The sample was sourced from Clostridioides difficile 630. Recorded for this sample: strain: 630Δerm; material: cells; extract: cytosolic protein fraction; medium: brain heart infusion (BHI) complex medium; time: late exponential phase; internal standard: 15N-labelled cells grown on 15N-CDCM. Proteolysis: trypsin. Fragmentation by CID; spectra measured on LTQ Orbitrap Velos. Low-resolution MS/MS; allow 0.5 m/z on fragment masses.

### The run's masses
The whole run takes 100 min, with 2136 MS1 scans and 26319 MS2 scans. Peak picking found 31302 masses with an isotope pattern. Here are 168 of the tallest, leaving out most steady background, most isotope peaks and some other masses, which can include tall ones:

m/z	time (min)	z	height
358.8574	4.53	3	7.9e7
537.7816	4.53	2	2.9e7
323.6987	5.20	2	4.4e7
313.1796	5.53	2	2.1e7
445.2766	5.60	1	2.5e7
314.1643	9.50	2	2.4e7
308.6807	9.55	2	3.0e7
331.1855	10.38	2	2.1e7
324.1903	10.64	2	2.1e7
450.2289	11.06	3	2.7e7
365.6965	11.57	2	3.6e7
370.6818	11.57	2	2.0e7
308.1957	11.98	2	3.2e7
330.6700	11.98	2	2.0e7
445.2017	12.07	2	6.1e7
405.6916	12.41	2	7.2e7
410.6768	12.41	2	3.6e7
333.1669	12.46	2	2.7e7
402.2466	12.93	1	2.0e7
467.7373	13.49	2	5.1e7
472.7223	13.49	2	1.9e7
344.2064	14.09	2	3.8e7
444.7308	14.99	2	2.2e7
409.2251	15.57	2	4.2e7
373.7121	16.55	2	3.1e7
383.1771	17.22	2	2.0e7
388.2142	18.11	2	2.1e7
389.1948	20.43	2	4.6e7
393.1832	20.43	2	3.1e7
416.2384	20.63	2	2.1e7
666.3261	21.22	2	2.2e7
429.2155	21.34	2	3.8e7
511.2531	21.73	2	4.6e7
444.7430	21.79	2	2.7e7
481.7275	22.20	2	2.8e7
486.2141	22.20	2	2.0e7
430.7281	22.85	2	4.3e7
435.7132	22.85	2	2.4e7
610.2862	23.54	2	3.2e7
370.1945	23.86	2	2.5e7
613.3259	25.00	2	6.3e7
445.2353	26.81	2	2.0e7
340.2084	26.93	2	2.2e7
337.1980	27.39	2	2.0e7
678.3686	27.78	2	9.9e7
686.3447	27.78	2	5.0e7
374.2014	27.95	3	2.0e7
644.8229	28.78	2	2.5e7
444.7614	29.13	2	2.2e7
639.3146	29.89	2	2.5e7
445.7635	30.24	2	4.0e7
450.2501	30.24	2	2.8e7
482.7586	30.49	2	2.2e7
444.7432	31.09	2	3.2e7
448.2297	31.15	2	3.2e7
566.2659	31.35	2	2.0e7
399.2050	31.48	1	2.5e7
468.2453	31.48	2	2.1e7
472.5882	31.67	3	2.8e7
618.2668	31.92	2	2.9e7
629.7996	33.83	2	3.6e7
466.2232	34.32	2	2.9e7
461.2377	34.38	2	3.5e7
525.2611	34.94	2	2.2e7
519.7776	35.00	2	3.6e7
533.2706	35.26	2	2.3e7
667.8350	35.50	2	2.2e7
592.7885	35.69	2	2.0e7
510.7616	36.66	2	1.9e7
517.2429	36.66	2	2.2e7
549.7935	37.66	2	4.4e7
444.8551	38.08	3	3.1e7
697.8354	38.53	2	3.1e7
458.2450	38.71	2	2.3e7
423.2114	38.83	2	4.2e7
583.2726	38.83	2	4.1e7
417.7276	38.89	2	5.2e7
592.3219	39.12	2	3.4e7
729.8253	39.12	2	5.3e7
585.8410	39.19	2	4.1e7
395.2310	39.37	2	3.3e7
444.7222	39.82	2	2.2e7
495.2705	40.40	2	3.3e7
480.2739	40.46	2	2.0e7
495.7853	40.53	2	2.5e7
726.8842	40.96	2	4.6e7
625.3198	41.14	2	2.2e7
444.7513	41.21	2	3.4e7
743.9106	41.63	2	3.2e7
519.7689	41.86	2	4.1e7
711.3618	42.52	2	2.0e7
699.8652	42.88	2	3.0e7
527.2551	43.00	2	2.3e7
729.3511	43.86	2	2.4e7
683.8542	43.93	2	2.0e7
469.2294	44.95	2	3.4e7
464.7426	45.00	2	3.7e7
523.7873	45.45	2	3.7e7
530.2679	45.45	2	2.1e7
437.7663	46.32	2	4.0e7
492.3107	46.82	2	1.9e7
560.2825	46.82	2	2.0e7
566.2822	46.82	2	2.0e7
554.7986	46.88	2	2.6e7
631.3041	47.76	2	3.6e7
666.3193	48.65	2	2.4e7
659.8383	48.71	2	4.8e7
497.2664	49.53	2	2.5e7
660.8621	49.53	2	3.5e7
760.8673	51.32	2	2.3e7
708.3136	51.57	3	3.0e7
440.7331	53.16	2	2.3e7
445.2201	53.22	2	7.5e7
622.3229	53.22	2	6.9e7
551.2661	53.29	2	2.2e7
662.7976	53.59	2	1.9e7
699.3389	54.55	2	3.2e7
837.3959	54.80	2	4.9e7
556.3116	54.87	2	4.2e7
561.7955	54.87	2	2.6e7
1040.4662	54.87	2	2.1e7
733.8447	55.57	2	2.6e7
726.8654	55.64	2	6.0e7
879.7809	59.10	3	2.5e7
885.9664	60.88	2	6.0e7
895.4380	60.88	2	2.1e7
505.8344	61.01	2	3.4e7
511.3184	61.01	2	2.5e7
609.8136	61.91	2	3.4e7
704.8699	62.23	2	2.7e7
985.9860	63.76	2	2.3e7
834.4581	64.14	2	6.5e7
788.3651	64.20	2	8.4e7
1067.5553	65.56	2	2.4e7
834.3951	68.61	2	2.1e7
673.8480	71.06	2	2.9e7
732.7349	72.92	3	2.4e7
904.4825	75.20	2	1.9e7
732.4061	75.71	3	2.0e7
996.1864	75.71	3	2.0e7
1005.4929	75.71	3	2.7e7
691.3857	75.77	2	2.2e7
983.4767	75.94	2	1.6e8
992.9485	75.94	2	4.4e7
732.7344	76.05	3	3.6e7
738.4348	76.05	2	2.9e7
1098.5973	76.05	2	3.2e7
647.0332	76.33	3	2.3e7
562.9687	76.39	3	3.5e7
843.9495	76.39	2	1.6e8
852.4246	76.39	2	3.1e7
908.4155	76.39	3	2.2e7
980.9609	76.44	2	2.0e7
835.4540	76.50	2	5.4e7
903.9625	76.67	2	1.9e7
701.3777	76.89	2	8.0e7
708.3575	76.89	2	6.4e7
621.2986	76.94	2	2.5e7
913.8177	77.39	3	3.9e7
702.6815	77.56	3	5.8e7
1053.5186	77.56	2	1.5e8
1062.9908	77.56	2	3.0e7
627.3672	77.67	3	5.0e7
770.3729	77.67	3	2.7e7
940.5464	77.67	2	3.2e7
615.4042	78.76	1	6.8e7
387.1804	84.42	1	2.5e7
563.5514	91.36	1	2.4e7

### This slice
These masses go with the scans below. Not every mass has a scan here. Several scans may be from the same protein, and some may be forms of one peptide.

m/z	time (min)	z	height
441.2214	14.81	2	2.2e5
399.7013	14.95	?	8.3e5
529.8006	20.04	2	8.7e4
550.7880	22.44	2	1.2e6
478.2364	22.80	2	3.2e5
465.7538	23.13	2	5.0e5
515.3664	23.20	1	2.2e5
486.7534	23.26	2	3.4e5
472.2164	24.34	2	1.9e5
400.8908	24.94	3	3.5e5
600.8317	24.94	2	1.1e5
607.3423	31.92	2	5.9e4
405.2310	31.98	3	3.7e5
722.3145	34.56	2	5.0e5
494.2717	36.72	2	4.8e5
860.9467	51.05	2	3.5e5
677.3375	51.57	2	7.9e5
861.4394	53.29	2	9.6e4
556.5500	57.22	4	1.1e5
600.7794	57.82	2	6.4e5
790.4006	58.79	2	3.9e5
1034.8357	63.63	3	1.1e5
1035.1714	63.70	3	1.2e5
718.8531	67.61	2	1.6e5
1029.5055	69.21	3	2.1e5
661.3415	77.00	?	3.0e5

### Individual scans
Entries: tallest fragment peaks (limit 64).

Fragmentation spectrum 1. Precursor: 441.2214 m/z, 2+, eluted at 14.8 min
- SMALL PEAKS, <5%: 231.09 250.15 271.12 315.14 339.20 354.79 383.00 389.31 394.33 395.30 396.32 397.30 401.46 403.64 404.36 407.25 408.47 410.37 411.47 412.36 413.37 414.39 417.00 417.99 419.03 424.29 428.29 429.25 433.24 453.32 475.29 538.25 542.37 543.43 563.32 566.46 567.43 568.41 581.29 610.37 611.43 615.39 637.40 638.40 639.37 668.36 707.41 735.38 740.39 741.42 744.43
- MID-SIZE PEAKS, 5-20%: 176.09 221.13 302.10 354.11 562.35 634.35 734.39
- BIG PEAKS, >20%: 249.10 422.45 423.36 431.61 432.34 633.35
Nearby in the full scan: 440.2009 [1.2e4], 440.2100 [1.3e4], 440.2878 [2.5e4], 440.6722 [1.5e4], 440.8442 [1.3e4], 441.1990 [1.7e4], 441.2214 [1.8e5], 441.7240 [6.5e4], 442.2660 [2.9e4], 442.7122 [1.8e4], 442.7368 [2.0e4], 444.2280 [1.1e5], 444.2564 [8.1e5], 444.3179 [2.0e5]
Proposed peptide: FTASAQEK
Confidence in the match: firm
Next best: -
Fragment annotation:
parent-H2O 2+ 432.34
y6 633.35
b2 249.10
a2 221.13
y5 562.35
y6 M+1 634.35
b3-H2O 302.10
y7 734.39
y4 475.29
b2-H2O 231.09
y3 404.36
b4 407.25
b7 735.38
y5 M+1 563.32

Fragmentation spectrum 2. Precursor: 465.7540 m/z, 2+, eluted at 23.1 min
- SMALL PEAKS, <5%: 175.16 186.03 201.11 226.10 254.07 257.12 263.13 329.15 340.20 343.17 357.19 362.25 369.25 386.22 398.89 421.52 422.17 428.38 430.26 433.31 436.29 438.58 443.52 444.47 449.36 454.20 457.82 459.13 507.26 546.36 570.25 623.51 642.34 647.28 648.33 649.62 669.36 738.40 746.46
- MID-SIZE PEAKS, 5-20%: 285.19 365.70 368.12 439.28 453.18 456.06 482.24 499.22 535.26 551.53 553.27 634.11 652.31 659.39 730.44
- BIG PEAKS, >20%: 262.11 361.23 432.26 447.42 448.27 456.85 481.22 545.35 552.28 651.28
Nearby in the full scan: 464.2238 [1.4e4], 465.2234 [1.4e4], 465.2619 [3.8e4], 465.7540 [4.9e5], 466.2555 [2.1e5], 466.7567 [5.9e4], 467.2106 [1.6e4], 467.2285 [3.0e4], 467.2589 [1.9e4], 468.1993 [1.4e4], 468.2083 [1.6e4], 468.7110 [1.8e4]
Proposed peptide: EAANLAVSR
Confidence in the match: firm
Next best: -
Fragment annotation:
y4 432.26
parent-H2O 2+ 456.85
y2 262.11
b5-H2O 481.22
b7-H2O 651.28
y3 361.23
b6-H2O 552.28
y5 545.35
b4-H2O 368.12
y7 730.44
y6 659.39
b5 499.22
y1 175.16
b8-H2O 738.40
b6 570.25
b7 669.36
b4 386.22
y3 M+1 362.25
y4 M+1 433.31
b2 201.11
y3-H2O 343.17
y6-NH3 642.34
y5 M+1 546.36

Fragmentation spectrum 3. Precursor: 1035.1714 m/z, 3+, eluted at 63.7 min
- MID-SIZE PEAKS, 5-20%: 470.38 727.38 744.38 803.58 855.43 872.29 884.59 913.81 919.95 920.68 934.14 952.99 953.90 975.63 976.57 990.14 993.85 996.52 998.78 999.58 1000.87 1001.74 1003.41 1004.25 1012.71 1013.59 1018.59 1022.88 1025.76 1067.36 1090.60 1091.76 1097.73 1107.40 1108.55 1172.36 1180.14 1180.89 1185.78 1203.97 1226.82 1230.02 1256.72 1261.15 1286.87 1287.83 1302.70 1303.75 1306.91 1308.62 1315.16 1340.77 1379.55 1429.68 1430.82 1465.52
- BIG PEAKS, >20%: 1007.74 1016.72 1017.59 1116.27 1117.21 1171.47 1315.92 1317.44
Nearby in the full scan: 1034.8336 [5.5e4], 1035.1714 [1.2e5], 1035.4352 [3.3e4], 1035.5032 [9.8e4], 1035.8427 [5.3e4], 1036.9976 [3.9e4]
Proposed peptide: DMVQGNVQPTNRPSDLM(+15.99)IDGDGYLPVVR at M+1
Confidence in the match: good
Next best: -
Fragment annotation:
y20 2+ 1116.27
y18 2+ 1016.72
b24 2+ 1317.44
y25 2+ 1379.55
y9 975.63
y23 2+ 1286.87
b7 744.38
y21 2+ 1180.14
b8-NH3 855.43
y24 2+ 1315.16
b8 872.29
y10 1090.60
y7 803.58
y4 470.38
y25 3+ 919.95
y22 2+ 1230.02
y26 3+ 952.99
y9 M+1 976.57
y10 M+1 1091.76
b12 1340.77
b7-NH3 727.38

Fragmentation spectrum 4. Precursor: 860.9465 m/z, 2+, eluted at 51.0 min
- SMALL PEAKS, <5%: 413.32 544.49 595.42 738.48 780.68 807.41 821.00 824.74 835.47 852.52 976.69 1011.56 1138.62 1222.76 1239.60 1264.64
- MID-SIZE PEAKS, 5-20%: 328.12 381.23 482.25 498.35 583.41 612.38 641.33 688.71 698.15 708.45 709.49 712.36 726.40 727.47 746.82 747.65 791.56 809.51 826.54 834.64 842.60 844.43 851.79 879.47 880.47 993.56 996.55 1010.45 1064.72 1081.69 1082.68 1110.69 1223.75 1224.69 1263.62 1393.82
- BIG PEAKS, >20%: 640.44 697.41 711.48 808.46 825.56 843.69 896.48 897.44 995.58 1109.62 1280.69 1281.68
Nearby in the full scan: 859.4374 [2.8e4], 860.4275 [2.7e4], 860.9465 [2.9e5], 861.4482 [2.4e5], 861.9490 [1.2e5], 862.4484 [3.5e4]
Proposed peptide: LDVIGNNVANAGTTSFK
Confidence in the match: firm
Next best: -
Fragment annotation:
y9 896.48
y13 1280.69
y8 825.56
y13 M+1 1281.68
y14 2+ 697.41
y6 640.44
y9 M+1 897.44
y10 995.58
b8-NH3 or y8-NH3 808.46
y7 711.48
y11 1109.62
y12 1223.75
b11 1081.69
b9-NH3 or y9-NH3 879.47
y8 M+1 826.54
b7 726.40
y15 2+ 746.82
y13-NH3 1263.62
b7-NH3 709.49
b11-NH3 1064.72
b3 328.12
b7-H2O 708.45
b10 1010.45
y4 482.25
y6 M+1 641.33
y12 M+1 1224.69
y5 583.41
y3 381.23
b7 M+1 727.47
y10 M+1 996.55
y14 1393.82
b6 612.38
y7 M+1 712.36
b11 M+1 1082.68
b10-NH3 993.56
b5 498.35
b13 1239.60
b13-NH3 1222.76
b10 M+1 1011.56
b12 1138.62
b6-NH3 595.42
y13-NH3 M+1 1264.64

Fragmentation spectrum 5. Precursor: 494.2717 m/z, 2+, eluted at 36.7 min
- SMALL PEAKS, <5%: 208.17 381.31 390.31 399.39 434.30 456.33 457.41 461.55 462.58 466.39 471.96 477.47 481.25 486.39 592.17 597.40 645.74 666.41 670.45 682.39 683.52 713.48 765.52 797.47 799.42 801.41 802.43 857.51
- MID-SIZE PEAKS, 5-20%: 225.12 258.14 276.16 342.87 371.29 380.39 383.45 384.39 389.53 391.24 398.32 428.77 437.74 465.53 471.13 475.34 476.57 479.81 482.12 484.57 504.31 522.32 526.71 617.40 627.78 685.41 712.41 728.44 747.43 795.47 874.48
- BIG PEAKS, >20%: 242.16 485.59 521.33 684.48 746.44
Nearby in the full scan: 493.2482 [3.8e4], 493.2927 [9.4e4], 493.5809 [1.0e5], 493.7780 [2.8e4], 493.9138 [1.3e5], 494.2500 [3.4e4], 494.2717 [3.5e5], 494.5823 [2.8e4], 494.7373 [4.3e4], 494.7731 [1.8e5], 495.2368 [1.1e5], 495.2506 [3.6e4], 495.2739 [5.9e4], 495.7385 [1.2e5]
Proposed peptide: LQEILDEK
Confidence in the match: firm
Next best: -
Fragment annotation:
y6 746.44
parent-H2O 2+ 485.59
a6 684.48
b2 242.16
b6 712.41
y5 617.40
y2 276.16
b3 371.29
y6 M+1 747.43
y4 504.31
y3 391.24
b2-NH3 225.12
y2-H2O 258.14
y6-H2O 728.44
y7 874.48
b5 597.40
y7-NH3 857.51
a4 456.33
b6 M+1 713.48

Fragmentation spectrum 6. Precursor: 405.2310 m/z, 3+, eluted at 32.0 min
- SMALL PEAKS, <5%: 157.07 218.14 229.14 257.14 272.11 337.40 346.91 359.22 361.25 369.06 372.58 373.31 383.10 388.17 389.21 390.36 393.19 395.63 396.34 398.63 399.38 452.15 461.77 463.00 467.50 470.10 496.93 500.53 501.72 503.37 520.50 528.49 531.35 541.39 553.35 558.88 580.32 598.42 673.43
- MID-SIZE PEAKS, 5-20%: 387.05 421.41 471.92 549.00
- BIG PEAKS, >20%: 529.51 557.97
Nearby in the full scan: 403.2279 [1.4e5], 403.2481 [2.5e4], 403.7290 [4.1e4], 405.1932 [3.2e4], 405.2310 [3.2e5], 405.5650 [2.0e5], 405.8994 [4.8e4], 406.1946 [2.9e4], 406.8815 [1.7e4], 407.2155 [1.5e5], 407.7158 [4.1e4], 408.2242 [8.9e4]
Proposed peptide: VGDTPAGIDKLK
Confidence in the match: firm
Next best: -
Fragment annotation:
y11 2+ 557.97
y10 2+ 529.51
y9 2+ 471.92
y11-H2O 2+ 549.00
y8 2+ 421.41
y4 503.37
b2 157.07
y6 2+ 337.40

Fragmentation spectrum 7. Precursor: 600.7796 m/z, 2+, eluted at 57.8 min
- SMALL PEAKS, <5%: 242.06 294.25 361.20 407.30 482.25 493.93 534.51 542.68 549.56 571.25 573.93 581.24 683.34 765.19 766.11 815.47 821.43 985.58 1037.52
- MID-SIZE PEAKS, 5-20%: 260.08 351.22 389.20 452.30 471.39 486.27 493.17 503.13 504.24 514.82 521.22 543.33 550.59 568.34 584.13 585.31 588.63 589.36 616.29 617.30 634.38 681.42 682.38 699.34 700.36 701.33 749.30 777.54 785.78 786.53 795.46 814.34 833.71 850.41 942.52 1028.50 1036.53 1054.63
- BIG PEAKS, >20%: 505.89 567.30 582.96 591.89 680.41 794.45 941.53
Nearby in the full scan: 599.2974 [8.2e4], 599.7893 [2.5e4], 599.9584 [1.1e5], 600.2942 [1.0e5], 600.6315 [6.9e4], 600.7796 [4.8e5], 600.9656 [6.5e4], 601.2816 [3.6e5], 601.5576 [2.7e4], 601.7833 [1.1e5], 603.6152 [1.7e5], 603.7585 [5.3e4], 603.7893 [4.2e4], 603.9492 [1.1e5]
Proposed peptide: DGSFNLDTGFK
Confidence in the match: firm
Next best: -
Fragment annotation:
parent-H2O 2+ 591.89
y7 794.45
y5 567.30
y8 941.53
y6 680.41
y9-H2O 2+ 505.89
y4 452.30
y9 2+ 514.82
b6-NH3 617.30
b4-H2O 389.20
b5-NH3 504.24
y7 M+1 795.46
b7 749.30
b3 260.08
b6 634.38
y3 351.22
b10 1054.63
y6 M+1 681.42
y8 M+1 942.52
y5 M+1 568.34
y8 2+ 471.39
b5 521.22
b6-H2O 616.29
b10-H2O 1036.53
y10 2+ 543.33
y9 1028.50
b8 850.41
b3-H2O 242.06
b4 407.30
y2 294.25

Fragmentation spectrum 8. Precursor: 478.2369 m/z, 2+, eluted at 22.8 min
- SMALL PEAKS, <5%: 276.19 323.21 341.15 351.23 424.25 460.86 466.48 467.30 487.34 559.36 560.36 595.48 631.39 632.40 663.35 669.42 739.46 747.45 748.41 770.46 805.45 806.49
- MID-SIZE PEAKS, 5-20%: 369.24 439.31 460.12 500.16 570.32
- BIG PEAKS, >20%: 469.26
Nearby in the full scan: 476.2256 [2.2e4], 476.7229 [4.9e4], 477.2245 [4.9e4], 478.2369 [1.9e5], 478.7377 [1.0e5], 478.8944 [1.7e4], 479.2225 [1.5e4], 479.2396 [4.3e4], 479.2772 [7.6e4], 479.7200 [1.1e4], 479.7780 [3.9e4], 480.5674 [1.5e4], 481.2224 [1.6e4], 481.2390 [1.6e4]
Proposed peptide: QGTVMYTR
Confidence in the match: firm
Next best: -
Fragment annotation:
parent-H2O 2+ 469.26
y3 439.31
y4 570.32
b4-NH3 369.24
y2 276.19
y5 669.42
b6-NH3 663.35

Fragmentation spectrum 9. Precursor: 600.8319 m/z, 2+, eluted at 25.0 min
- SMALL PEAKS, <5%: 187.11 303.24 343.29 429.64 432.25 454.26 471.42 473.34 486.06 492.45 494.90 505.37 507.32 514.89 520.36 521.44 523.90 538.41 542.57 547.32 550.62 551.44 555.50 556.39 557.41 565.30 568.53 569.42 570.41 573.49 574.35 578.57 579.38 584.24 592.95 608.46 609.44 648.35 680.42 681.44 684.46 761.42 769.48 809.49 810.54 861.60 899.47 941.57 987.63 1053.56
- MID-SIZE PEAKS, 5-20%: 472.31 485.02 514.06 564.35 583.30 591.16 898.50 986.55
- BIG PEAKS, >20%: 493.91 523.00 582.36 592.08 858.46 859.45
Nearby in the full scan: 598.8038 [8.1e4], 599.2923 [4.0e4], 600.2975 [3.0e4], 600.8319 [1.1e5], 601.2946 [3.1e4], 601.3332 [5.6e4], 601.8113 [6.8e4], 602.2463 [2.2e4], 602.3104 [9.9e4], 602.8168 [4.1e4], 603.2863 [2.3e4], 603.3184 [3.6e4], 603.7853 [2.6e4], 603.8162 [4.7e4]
Proposed peptide: TIKPLTDEQR
Confidence in the match: firm
Next best: -
Fragment annotation:
y7 858.46
y8 2+ 493.91
y7 M+1 859.45
parent-H2O 2+ 592.08
y8 986.55
b8 898.50
y3 432.25
y2 303.24
b7 769.48
y4 547.32
y8 M+1 987.63
a2 187.11
y5 648.35
y6 761.42
b8 M+1 899.47
b3 343.29

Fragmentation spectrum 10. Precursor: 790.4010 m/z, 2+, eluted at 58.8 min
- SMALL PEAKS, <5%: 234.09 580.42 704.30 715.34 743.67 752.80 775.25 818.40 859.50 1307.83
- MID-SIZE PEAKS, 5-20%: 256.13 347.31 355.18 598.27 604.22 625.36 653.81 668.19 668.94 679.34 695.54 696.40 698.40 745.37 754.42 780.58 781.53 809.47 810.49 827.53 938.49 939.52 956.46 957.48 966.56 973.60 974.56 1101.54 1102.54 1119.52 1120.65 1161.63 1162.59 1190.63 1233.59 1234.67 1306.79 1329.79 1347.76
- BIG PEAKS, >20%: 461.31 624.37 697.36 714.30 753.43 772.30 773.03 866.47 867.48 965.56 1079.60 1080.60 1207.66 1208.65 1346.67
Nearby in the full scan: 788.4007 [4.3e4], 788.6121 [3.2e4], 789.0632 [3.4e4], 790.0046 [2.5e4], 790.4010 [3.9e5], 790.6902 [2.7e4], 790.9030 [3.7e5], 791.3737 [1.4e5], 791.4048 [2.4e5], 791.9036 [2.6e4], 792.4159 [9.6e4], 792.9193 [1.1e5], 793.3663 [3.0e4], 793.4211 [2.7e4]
Proposed peptide: DGTVQNVLEYNISK
Confidence in the match: firm
Next best: -
Fragment annotation:
y7 866.47
y10 1207.66
y9 1079.60
y6 753.43
y5 624.37
b7 714.30
y7 M+1 867.48
y10 M+1 1208.65
b7-NH3 697.36
y4 461.31
y9 M+1 1080.60
y8 965.56
b12 1346.67
parent-H2O 2+ 781.53
b10 1119.52
b9 956.46
y6 M+1 754.42
b7-H2O 696.40
b11 1233.59
b4-H2O 355.18
b12 M+1 1347.76
y12-H2O 2+ 695.54
b10-H2O 1101.54
y11 2+ 653.81
b8 827.53
b9-H2O 938.49
b8-NH3 810.49
y10-NH3 1190.63
b8-H2O 809.47
b11 M+1 1234.67
b6-NH3 598.27
y5 M+1 625.36
y8 M+1 966.56
b10 M+1 1120.65
y11 1306.79
b9 M+1 957.48
y3 347.31
b12-NH3 1329.79
b3-H2O 256.13
b7-NH3 M+1 698.40
y11 M+1 1307.83
y12 2+ 704.30
y2 234.09
b7 M+1 715.34

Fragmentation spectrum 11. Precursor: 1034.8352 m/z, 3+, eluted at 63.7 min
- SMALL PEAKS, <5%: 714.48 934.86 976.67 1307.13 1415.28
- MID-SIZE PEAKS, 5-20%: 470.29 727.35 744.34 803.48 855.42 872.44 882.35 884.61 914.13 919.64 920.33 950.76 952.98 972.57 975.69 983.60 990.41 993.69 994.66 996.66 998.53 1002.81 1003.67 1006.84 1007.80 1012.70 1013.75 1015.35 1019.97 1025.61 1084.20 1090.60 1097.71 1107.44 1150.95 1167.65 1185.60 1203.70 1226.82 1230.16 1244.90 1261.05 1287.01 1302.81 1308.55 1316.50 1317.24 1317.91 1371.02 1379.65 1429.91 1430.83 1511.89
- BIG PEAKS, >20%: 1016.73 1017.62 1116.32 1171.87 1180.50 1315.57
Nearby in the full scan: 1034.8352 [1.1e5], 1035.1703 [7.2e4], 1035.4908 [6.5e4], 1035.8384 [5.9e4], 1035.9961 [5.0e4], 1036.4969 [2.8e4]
Proposed peptide: DMVQGNVQPTNRPSDLM(+15.99)IDGDGYLPVVR
Confidence in the match: firm
Next best: -
Fragment annotation:
y20 2+ 1116.32
y24 2+ 1315.57
y21 2+ 1180.50
y26 3+ 952.98
b24 2+ 1317.24
b7 744.34
y9 975.69
b8-NH3 855.42
y10 1090.60
y25 2+ 1379.65
y7 803.48
b21 2+ 1150.95
b17 2+ 950.76
b23 2+ 1261.05
y4 470.29
b7-NH3 727.35
y16 2+ 882.35
y11 1203.70
b8 872.44
b20-H2O 2+ 1084.20
y23 2+ 1287.01
y11-H2O 1185.60
b11-NH3 1167.65
y27 3+ 996.66
b26 2+ 1415.28
y9 M+1 976.67

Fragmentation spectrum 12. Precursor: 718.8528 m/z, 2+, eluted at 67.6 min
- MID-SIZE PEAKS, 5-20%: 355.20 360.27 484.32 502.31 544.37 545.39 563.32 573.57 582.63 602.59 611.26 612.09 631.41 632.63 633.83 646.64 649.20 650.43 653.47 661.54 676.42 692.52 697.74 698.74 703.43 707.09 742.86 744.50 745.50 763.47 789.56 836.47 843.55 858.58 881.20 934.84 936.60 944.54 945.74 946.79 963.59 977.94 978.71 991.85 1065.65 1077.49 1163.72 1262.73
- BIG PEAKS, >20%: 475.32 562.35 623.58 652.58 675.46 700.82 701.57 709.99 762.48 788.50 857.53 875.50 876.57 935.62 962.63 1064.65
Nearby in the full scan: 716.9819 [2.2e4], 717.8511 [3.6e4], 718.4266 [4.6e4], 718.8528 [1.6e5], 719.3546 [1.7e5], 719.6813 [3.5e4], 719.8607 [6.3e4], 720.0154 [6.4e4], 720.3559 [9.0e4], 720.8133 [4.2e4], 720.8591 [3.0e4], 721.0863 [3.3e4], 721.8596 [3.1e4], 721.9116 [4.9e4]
Proposed peptide: DGTVEFLLSDGQR
Confidence in the match: firm
Next best: -
Fragment annotation:
y5 562.35
parent-H2O 2+ 709.99
b8 875.50
y6 675.46
y8 935.62
y9 1064.65
y4 475.32
b8-H2O 857.53
y7 788.50
b7 762.48
b8 M+1 876.57
b9 962.63
y12-H2O 2+ 652.58
b7-H2O 744.50
y5 M+1 563.32
y9 M+1 1065.65
b8-H2O M+1 858.58
y3 360.27
b9-H2O 944.54
y6 M+1 676.42
y8 M+1 936.60
b9 M+1 963.59
b10 1077.49
y12 2+ 661.54
b5-H2O 484.32
b7 M+1 763.47
b5 502.31
b7-H2O M+1 745.50
y7 M+1 789.56
b6-H2O 631.41
b12 1262.73
b4-H2O 355.20
y5-H2O 544.37
y10 1163.72
y10 2+ 582.63
y10-H2O 2+ 573.57

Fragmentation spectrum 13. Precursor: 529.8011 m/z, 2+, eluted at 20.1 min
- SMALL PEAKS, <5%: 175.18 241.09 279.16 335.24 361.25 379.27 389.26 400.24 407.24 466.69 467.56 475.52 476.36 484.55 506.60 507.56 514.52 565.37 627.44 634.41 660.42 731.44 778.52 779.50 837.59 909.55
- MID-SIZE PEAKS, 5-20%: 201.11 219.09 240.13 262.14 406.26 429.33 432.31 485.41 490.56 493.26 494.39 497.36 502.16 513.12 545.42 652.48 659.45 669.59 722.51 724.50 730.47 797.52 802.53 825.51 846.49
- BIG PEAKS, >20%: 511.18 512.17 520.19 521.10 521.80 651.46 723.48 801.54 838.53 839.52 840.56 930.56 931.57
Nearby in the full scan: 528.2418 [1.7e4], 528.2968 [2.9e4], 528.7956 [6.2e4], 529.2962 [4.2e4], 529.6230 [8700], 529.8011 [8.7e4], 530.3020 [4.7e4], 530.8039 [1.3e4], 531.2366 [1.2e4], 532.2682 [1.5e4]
Compared with scan 2, the neutral mass is about 128.09 Da heavier. The peaks in common include scan 2's y1, y2, y3, y4, y5, y6 and y7. Moved by the same mass: scan 2's b5 to 627.44 (b6 here), b7 to 797.52 (b8 here).
Proposed peptide: KEAANLAVSR
Confidence in the match: firm
Next best: -
Fragment annotation:
parent-H2O 2+ 521.10
y9 930.56
y8 801.54
y9 M+1 931.57
y8 M+1 802.53
y7 730.47
y6 659.45
y4 432.31
y5 545.42
b2-H2O 240.13
b8 797.52
y2 262.14
b5-NH3 497.36
b8-H2O 779.50
y7 M+1 731.44
b6 627.44
y3 361.25
b4 400.24
y6 M+1 660.42
y1 175.18

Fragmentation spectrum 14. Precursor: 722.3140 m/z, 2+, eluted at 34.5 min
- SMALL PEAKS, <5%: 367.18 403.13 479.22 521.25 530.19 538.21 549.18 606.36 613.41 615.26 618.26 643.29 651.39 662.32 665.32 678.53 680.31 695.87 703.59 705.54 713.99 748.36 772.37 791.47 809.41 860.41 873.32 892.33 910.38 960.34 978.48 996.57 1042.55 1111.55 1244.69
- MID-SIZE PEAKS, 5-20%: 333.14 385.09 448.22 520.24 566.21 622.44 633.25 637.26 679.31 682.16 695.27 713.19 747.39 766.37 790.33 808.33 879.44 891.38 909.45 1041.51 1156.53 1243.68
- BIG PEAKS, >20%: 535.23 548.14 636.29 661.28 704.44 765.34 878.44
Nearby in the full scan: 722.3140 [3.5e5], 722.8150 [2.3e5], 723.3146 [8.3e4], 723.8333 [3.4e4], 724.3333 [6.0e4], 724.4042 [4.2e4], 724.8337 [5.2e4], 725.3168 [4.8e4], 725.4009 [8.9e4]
Proposed peptide: EASDYIETSDGTR
Confidence in the match: firm
Next best: -
Fragment annotation:
y7 765.34
y8 878.44
y6 636.29
b5-H2O 548.14
b6-H2O 661.28
y5 535.23
b6 679.31
y7 M+1 766.37
y9 1041.51
y8 M+1 879.44
b7 808.33
parent-H2O 2+ 713.19
y7-H2O 747.39
b5 566.21
b4-H2O 385.09
y4 448.22
b7-H2O 790.33
b8 909.45
y11 1243.68
b8-H2O 891.38
y3 333.14
y6 M+1 637.26
y10 1156.53
b10 1111.55
y8-H2O 860.41
b6-H2O M+1 662.32
b6 M+1 680.31
y9 M+1 1042.55
y11 M+1 1244.69
b9-H2O 978.48
a5 538.21
y6-H2O 618.26
b4 403.13
b8-H2O M+1 892.33
b8 M+1 910.38
b7-H2O M+1 791.47
b7 M+1 809.41

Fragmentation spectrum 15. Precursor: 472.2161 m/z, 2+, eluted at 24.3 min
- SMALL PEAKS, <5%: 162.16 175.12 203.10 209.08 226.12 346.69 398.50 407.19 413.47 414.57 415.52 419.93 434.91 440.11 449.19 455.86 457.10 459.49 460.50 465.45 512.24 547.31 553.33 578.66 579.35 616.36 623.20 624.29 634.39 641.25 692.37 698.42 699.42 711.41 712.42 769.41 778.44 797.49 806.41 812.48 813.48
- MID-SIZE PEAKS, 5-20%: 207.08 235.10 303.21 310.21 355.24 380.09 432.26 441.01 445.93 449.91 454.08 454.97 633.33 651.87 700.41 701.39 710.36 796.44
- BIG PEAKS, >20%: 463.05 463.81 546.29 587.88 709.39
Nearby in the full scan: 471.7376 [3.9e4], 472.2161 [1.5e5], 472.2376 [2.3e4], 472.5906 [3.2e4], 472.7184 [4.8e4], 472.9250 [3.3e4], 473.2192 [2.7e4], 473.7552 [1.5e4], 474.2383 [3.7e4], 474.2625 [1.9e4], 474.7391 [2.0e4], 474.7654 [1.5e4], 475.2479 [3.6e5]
Proposed peptide: FSYNEQR
Confidence in the match: firm
Next best: -
Fragment annotation:
parent-H2O 2+ 463.05
y5 709.39
y4 546.29
y6 796.44
b2 235.10
a2 207.08
y5 2+ 355.24
y2 303.21
y3 432.26
b3-H2O 380.09
y5 M+1 710.36
b5 641.25
y1 175.12
y6 M+1 797.49
b4 512.24
y5-NH3 692.37
b5-NH3 624.29
y6-H2O 778.44
y4 M+1 547.31
b5-H2O 623.20
b6 769.41

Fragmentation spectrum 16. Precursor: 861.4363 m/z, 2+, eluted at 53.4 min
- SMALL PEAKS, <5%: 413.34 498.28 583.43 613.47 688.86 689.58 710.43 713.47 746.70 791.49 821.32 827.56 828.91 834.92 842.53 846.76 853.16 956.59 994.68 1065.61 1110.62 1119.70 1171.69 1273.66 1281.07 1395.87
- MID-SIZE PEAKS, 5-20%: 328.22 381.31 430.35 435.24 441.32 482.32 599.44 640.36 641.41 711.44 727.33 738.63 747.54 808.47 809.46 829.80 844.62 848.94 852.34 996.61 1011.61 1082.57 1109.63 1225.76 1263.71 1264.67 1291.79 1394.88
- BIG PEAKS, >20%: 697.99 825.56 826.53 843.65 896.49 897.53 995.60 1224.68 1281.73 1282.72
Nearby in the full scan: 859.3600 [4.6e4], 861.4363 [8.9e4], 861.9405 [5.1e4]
Relative to scan 4, this peptide measures about 0.98 Da heavier. The peaks in common include scan 4's y4, y5, y6, y7, y8, y9, y10 and y11.
Proposed peptide: LDVIGN(+0.98)NVANAGTTSFK
Confidence in the match: good
Next best: LDVIGNN(+0.98)VANAGTTSFK [speculative]
Fragment annotation (top candidate):
y13 1281.73
y9 896.49
y14 2+ 697.99
y13 M+1 1282.72
y12 1224.68
y8 825.56
y10 995.60
b8 826.53
y6 640.36
y15 2+ 747.54
y7 711.44
y11 1109.63
y12 M+1 1225.76
parent-H2O 2+ 852.34
b3 328.22
b8-NH3 809.46
b11 1082.57
y13-NH3 1264.67
y13-H2O 1263.71
y14 1394.88
y10 M+1 996.61
b10 1011.61
b4 441.32
b7 727.33
y3 381.31
y4 482.32
y11 M+1 1110.62
y14 M+1 1395.87
b11-NH3 1065.61
b7-NH3 710.43
y5 583.43
b8 M+1 827.56
b6 613.47
b10-NH3 994.68

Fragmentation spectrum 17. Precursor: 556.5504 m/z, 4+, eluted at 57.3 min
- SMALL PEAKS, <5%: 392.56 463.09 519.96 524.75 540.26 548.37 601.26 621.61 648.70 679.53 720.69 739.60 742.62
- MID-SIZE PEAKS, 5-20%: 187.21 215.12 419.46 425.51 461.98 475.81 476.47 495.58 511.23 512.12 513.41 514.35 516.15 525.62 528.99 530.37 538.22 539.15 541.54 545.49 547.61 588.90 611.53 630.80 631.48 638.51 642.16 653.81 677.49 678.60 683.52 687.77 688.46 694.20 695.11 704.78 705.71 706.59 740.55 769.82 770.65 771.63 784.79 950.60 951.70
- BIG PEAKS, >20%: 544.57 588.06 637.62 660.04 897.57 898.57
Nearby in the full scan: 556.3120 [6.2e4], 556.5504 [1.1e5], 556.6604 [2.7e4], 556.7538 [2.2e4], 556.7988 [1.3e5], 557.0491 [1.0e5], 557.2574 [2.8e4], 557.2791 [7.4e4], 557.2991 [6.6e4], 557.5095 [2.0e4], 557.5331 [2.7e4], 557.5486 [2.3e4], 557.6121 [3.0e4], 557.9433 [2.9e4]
Proposed peptide: FVVHTVGPIVSGGQPSKEQEK
Confidence in the match: good
Next best: -
Fragment annotation:
y11 2+ 588.06
y12 2+ 637.62
y10 2+ 544.57
y19 3+ 660.04
y15 3+ 514.35
b10 2+ 525.62
y16 3+ 547.61
y14 3+ 495.58
y13 2+ 694.20
b6 683.52
b9 950.60
b9 2+ 475.81
y12 3+ 425.51
b8 2+ or y12-H2O 3+ 419.46
b7 740.55
b9 M+1 951.70
y14 2+ 742.62

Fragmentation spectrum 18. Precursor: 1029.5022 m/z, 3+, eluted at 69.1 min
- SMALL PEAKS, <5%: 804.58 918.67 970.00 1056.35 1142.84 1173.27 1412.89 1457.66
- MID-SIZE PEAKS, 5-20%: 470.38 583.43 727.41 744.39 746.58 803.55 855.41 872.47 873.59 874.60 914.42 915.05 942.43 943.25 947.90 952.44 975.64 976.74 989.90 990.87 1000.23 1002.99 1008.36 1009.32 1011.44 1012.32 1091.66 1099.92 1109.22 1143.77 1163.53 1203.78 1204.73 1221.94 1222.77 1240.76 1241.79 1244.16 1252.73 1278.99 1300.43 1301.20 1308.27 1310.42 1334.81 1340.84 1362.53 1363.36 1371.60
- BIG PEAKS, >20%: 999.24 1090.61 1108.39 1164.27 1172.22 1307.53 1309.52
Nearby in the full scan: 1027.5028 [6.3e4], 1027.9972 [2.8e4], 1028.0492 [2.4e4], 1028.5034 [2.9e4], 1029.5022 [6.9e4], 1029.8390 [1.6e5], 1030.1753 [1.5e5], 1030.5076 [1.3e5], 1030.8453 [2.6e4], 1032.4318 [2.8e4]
Relative to scan 11, this peptide measures about 16.00 Da lighter. Shared peaks include scan 11's b7, b8, y4, y7, y9, y10 and y11. Shifted by that mass, divided by the ion's charge: scan 11's b17 2+ to 942.43, b21 2+ to 1142.84, b23 2+ to 1252.73, b24 2+ to 1309.52, y20 2+ to 1108.39.
Proposed peptide: DMVQGNVQPTNRPSDLMIDGDGYLPVVR
Confidence in the match: firm
Next best: -
Fragment annotation:
y20 2+ 1108.39
b24 2+ 1309.52
y24 2+ 1307.53
y21 2+ 1172.22
y10 1090.61
b18 2+ 999.24
b23 2+ 1252.73
y11 1203.78
y25 2+ 1371.60
y22 2+ 1221.94
y4 470.38
b17 2+ 942.43
y26 3+ 947.90
y7 803.55
b7 744.39
b8-NH3 855.41
y9 975.64
b9-NH3 or y17 2+ 952.44
b8 872.47
y10 M+1 1091.66
b7-NH3 727.41
y11 M+1 1204.73
y18 2+ 1009.32
y5 583.43
y9 M+1 976.74
y23 2+ 1278.99
y12 1334.81
b8 M+1 873.59
b12 1340.84
y6 746.58
b21 2+ 1142.84
y7 M+1 804.58
y8 918.67

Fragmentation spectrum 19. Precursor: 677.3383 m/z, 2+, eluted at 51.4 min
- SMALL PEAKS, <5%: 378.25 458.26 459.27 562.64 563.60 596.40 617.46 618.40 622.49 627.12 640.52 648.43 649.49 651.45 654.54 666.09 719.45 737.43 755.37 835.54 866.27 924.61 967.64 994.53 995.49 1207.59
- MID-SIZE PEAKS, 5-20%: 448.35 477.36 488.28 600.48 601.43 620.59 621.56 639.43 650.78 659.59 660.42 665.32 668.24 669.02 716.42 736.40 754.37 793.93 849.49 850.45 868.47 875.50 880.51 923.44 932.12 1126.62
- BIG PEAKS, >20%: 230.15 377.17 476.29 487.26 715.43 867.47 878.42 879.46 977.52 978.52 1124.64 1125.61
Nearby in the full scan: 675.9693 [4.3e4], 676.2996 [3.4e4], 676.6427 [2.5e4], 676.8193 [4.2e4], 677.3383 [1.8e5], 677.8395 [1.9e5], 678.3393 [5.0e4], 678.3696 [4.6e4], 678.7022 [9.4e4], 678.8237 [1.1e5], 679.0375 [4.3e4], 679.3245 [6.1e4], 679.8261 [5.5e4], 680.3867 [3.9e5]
Proposed peptide: TQFVYDIPDGAK
Confidence in the match: firm
Next best: -
Fragment annotation:
y10 1124.64
y8 878.42
y10 M+1 1125.61
y5 487.26
y8 M+1 879.46
y9 977.52
b3 377.17
y7 715.43
b7 867.47
b4 476.29
b2 230.15
y9 M+1 978.52
parent-H2O 2+ 668.24
y6 600.48
b7 M+1 868.47
b5 639.43
b6 754.37
y7 M+1 716.42
a4 448.35
b7-H2O 849.49
y5 M+1 488.28
b4 M+1 477.36
b6-H2O 736.40
y6 M+1 601.43
b3 M+1 378.25
b4-NH3 459.27
b11 1207.59
b6 M+1 755.37
b4-H2O 458.26
b5 M+1 640.52

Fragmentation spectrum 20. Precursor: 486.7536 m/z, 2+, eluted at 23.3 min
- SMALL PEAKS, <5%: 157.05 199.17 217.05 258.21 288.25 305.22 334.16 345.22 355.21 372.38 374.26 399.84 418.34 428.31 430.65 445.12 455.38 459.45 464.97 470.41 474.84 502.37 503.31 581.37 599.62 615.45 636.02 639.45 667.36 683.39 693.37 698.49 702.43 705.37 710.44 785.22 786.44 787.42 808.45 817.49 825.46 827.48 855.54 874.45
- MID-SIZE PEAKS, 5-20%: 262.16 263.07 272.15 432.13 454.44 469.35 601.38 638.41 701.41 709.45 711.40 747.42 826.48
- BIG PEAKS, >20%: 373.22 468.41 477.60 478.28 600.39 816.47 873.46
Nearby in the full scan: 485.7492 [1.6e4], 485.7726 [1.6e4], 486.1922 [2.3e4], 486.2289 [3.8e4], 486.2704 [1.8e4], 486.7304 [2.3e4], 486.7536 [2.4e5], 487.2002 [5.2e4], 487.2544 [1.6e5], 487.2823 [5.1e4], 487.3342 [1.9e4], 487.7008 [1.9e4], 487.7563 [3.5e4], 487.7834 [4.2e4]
Proposed peptide: VGDTPAGIDK
Confidence in the match: firm
Next best: -
Fragment annotation:
parent-H2O 2+ 477.60
y6 600.39
y8 816.47
y9 873.46
b4 373.22
y7 701.41
b8 711.40
y2 262.16
b3 272.15
y6 M+1 601.38
b9 826.48
b8-H2O 693.37
b4-H2O 355.21
y9 M+1 874.45
y8 M+1 817.49
b2 157.05
y7 M+1 702.43
y9-H2O 855.54
y5 503.31
a4 345.22
b9 M+1 827.48
b9-H2O 808.45
b4 M+1 374.26

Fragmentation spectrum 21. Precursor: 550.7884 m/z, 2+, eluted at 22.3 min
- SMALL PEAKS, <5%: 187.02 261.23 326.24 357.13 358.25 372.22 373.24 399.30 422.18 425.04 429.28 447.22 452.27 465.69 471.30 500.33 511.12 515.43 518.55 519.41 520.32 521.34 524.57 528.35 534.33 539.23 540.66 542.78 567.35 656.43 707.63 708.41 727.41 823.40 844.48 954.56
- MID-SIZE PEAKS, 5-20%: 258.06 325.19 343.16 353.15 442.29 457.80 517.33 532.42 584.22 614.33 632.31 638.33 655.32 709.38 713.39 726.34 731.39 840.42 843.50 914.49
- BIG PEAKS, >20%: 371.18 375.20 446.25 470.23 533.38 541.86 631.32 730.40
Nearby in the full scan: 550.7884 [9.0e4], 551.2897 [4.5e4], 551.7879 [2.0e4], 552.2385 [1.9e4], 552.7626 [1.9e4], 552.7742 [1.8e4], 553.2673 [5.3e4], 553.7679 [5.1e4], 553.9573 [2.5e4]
Proposed peptide: ADAIVNAANNK
Confidence in the match: firm
Next best: -
Fragment annotation:
y7 730.40
y6 631.32
parent-H2O 2+ 541.86
b5 470.23
b4 371.18
y3 375.20
y4 446.25
b8 726.34
b3 258.06
a4 343.16
y7 M+1 731.39
y5 517.33
y8 843.50
b7 655.32
y9 2+ 457.80
y6 M+1 632.31
b6 584.22
a5 442.29
b8-NH3 709.38
y9 914.49
b4-H2O 353.15
b7-NH3 638.33
y6-NH3 614.33
y7-NH3 713.39
b9 840.42
b6-NH3 567.35
y2 261.23
b5-H2O 452.27
b8 M+1 727.41
y10 2+ 515.43
y3-H2O 357.13
b5 M+1 471.30
y5-NH3 500.33
b10 954.56
b4 M+1 372.22
b9-NH3 823.40
b7 M+1 656.43
b2 187.02
y4 M+1 447.22
y8 M+1 844.48

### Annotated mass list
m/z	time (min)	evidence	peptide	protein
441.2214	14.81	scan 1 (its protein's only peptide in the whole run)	FTASAQEK	rplO (rests on one peptide)
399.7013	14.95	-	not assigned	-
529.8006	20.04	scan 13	KEAANLAVSR	Protein-ADP-ribose hydrolase (Q18A61)
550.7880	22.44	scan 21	ADAIVNAANNK	Protein-ADP-ribose hydrolase (Q18A61)
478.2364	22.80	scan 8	QGTVMYTR	flgE
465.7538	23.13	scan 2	EAANLAVSR	Protein-ADP-ribose hydrolase (Q18A61)
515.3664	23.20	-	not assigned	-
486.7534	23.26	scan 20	VGDTPAGIDK	flgE
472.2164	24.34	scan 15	FSYNEQR	ABC-type transport system, ATP-binding protein (Q18BS1)
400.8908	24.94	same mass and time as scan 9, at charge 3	TIKPLTDEQR	Protein-ADP-ribose hydrolase (Q18A61)
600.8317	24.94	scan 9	TIKPLTDEQR	Protein-ADP-ribose hydrolase (Q18A61)
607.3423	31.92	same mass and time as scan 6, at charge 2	VGDTPAGIDKLK	flgE
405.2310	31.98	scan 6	VGDTPAGIDKLK	flgE
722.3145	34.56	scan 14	EASDYIETSDGTR	ABC-type transport system, ATP-binding protein (Q18BS1)
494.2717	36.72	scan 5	LQEILDEK	ABC-type transport system, ATP-binding protein (Q18BS1)
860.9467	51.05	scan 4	LDVIGNNVANAGTTSFK	flgE
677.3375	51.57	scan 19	TQFVYDIPDGAK	flgE
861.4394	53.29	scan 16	LDVIGN(+0.98)NVANAGTTSFK (site uncertain)	flgE
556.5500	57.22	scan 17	FVVHTVGPIVSGGQPSKEQEK	Protein-ADP-ribose hydrolase (Q18A61)
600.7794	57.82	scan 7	DGSFNLDTGFK	flgE
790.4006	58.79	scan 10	DGTVQNVLEYNISK	flgE
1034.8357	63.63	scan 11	DMVQGNVQPTNRPSDLM(+15.99)IDGDGYLPVVR	flgE
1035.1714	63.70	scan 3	DMVQGNVQPTNRPSDLM(+15.99)IDGDGYLPVVR at M+1	flgE
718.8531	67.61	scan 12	DGTVEFLLSDGQR	flgE
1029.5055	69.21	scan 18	DMVQGNVQPTNRPSDLMIDGDGYLPVVR	flgE
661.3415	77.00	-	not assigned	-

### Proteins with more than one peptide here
- Scans 2, 9, 13, 17 and 21: 5 peptides of Protein-ADP-ribose hydrolase (CD630_08650, Q18A61). These scans cover residues 19-28, 119-129, 185-205 and 242-251 of its 284 residues.
- Scans 3, 4, 6, 7, 8, 10, 11, 12, 16, 18, 19 and 20: 9 peptides of Flagellar hook protein FlgE (flgE, Q18CZ4). These scans cover residues 19-35, 79-125 and 186-236 of its 327 residues.
- Scans 5, 14 and 15: 3 peptides of ABC-type transport system, ATP-binding protein (CD630_14050, Q18BS1). These scans cover residues 404-416, 565-571 and 604-611 of its 639 residues.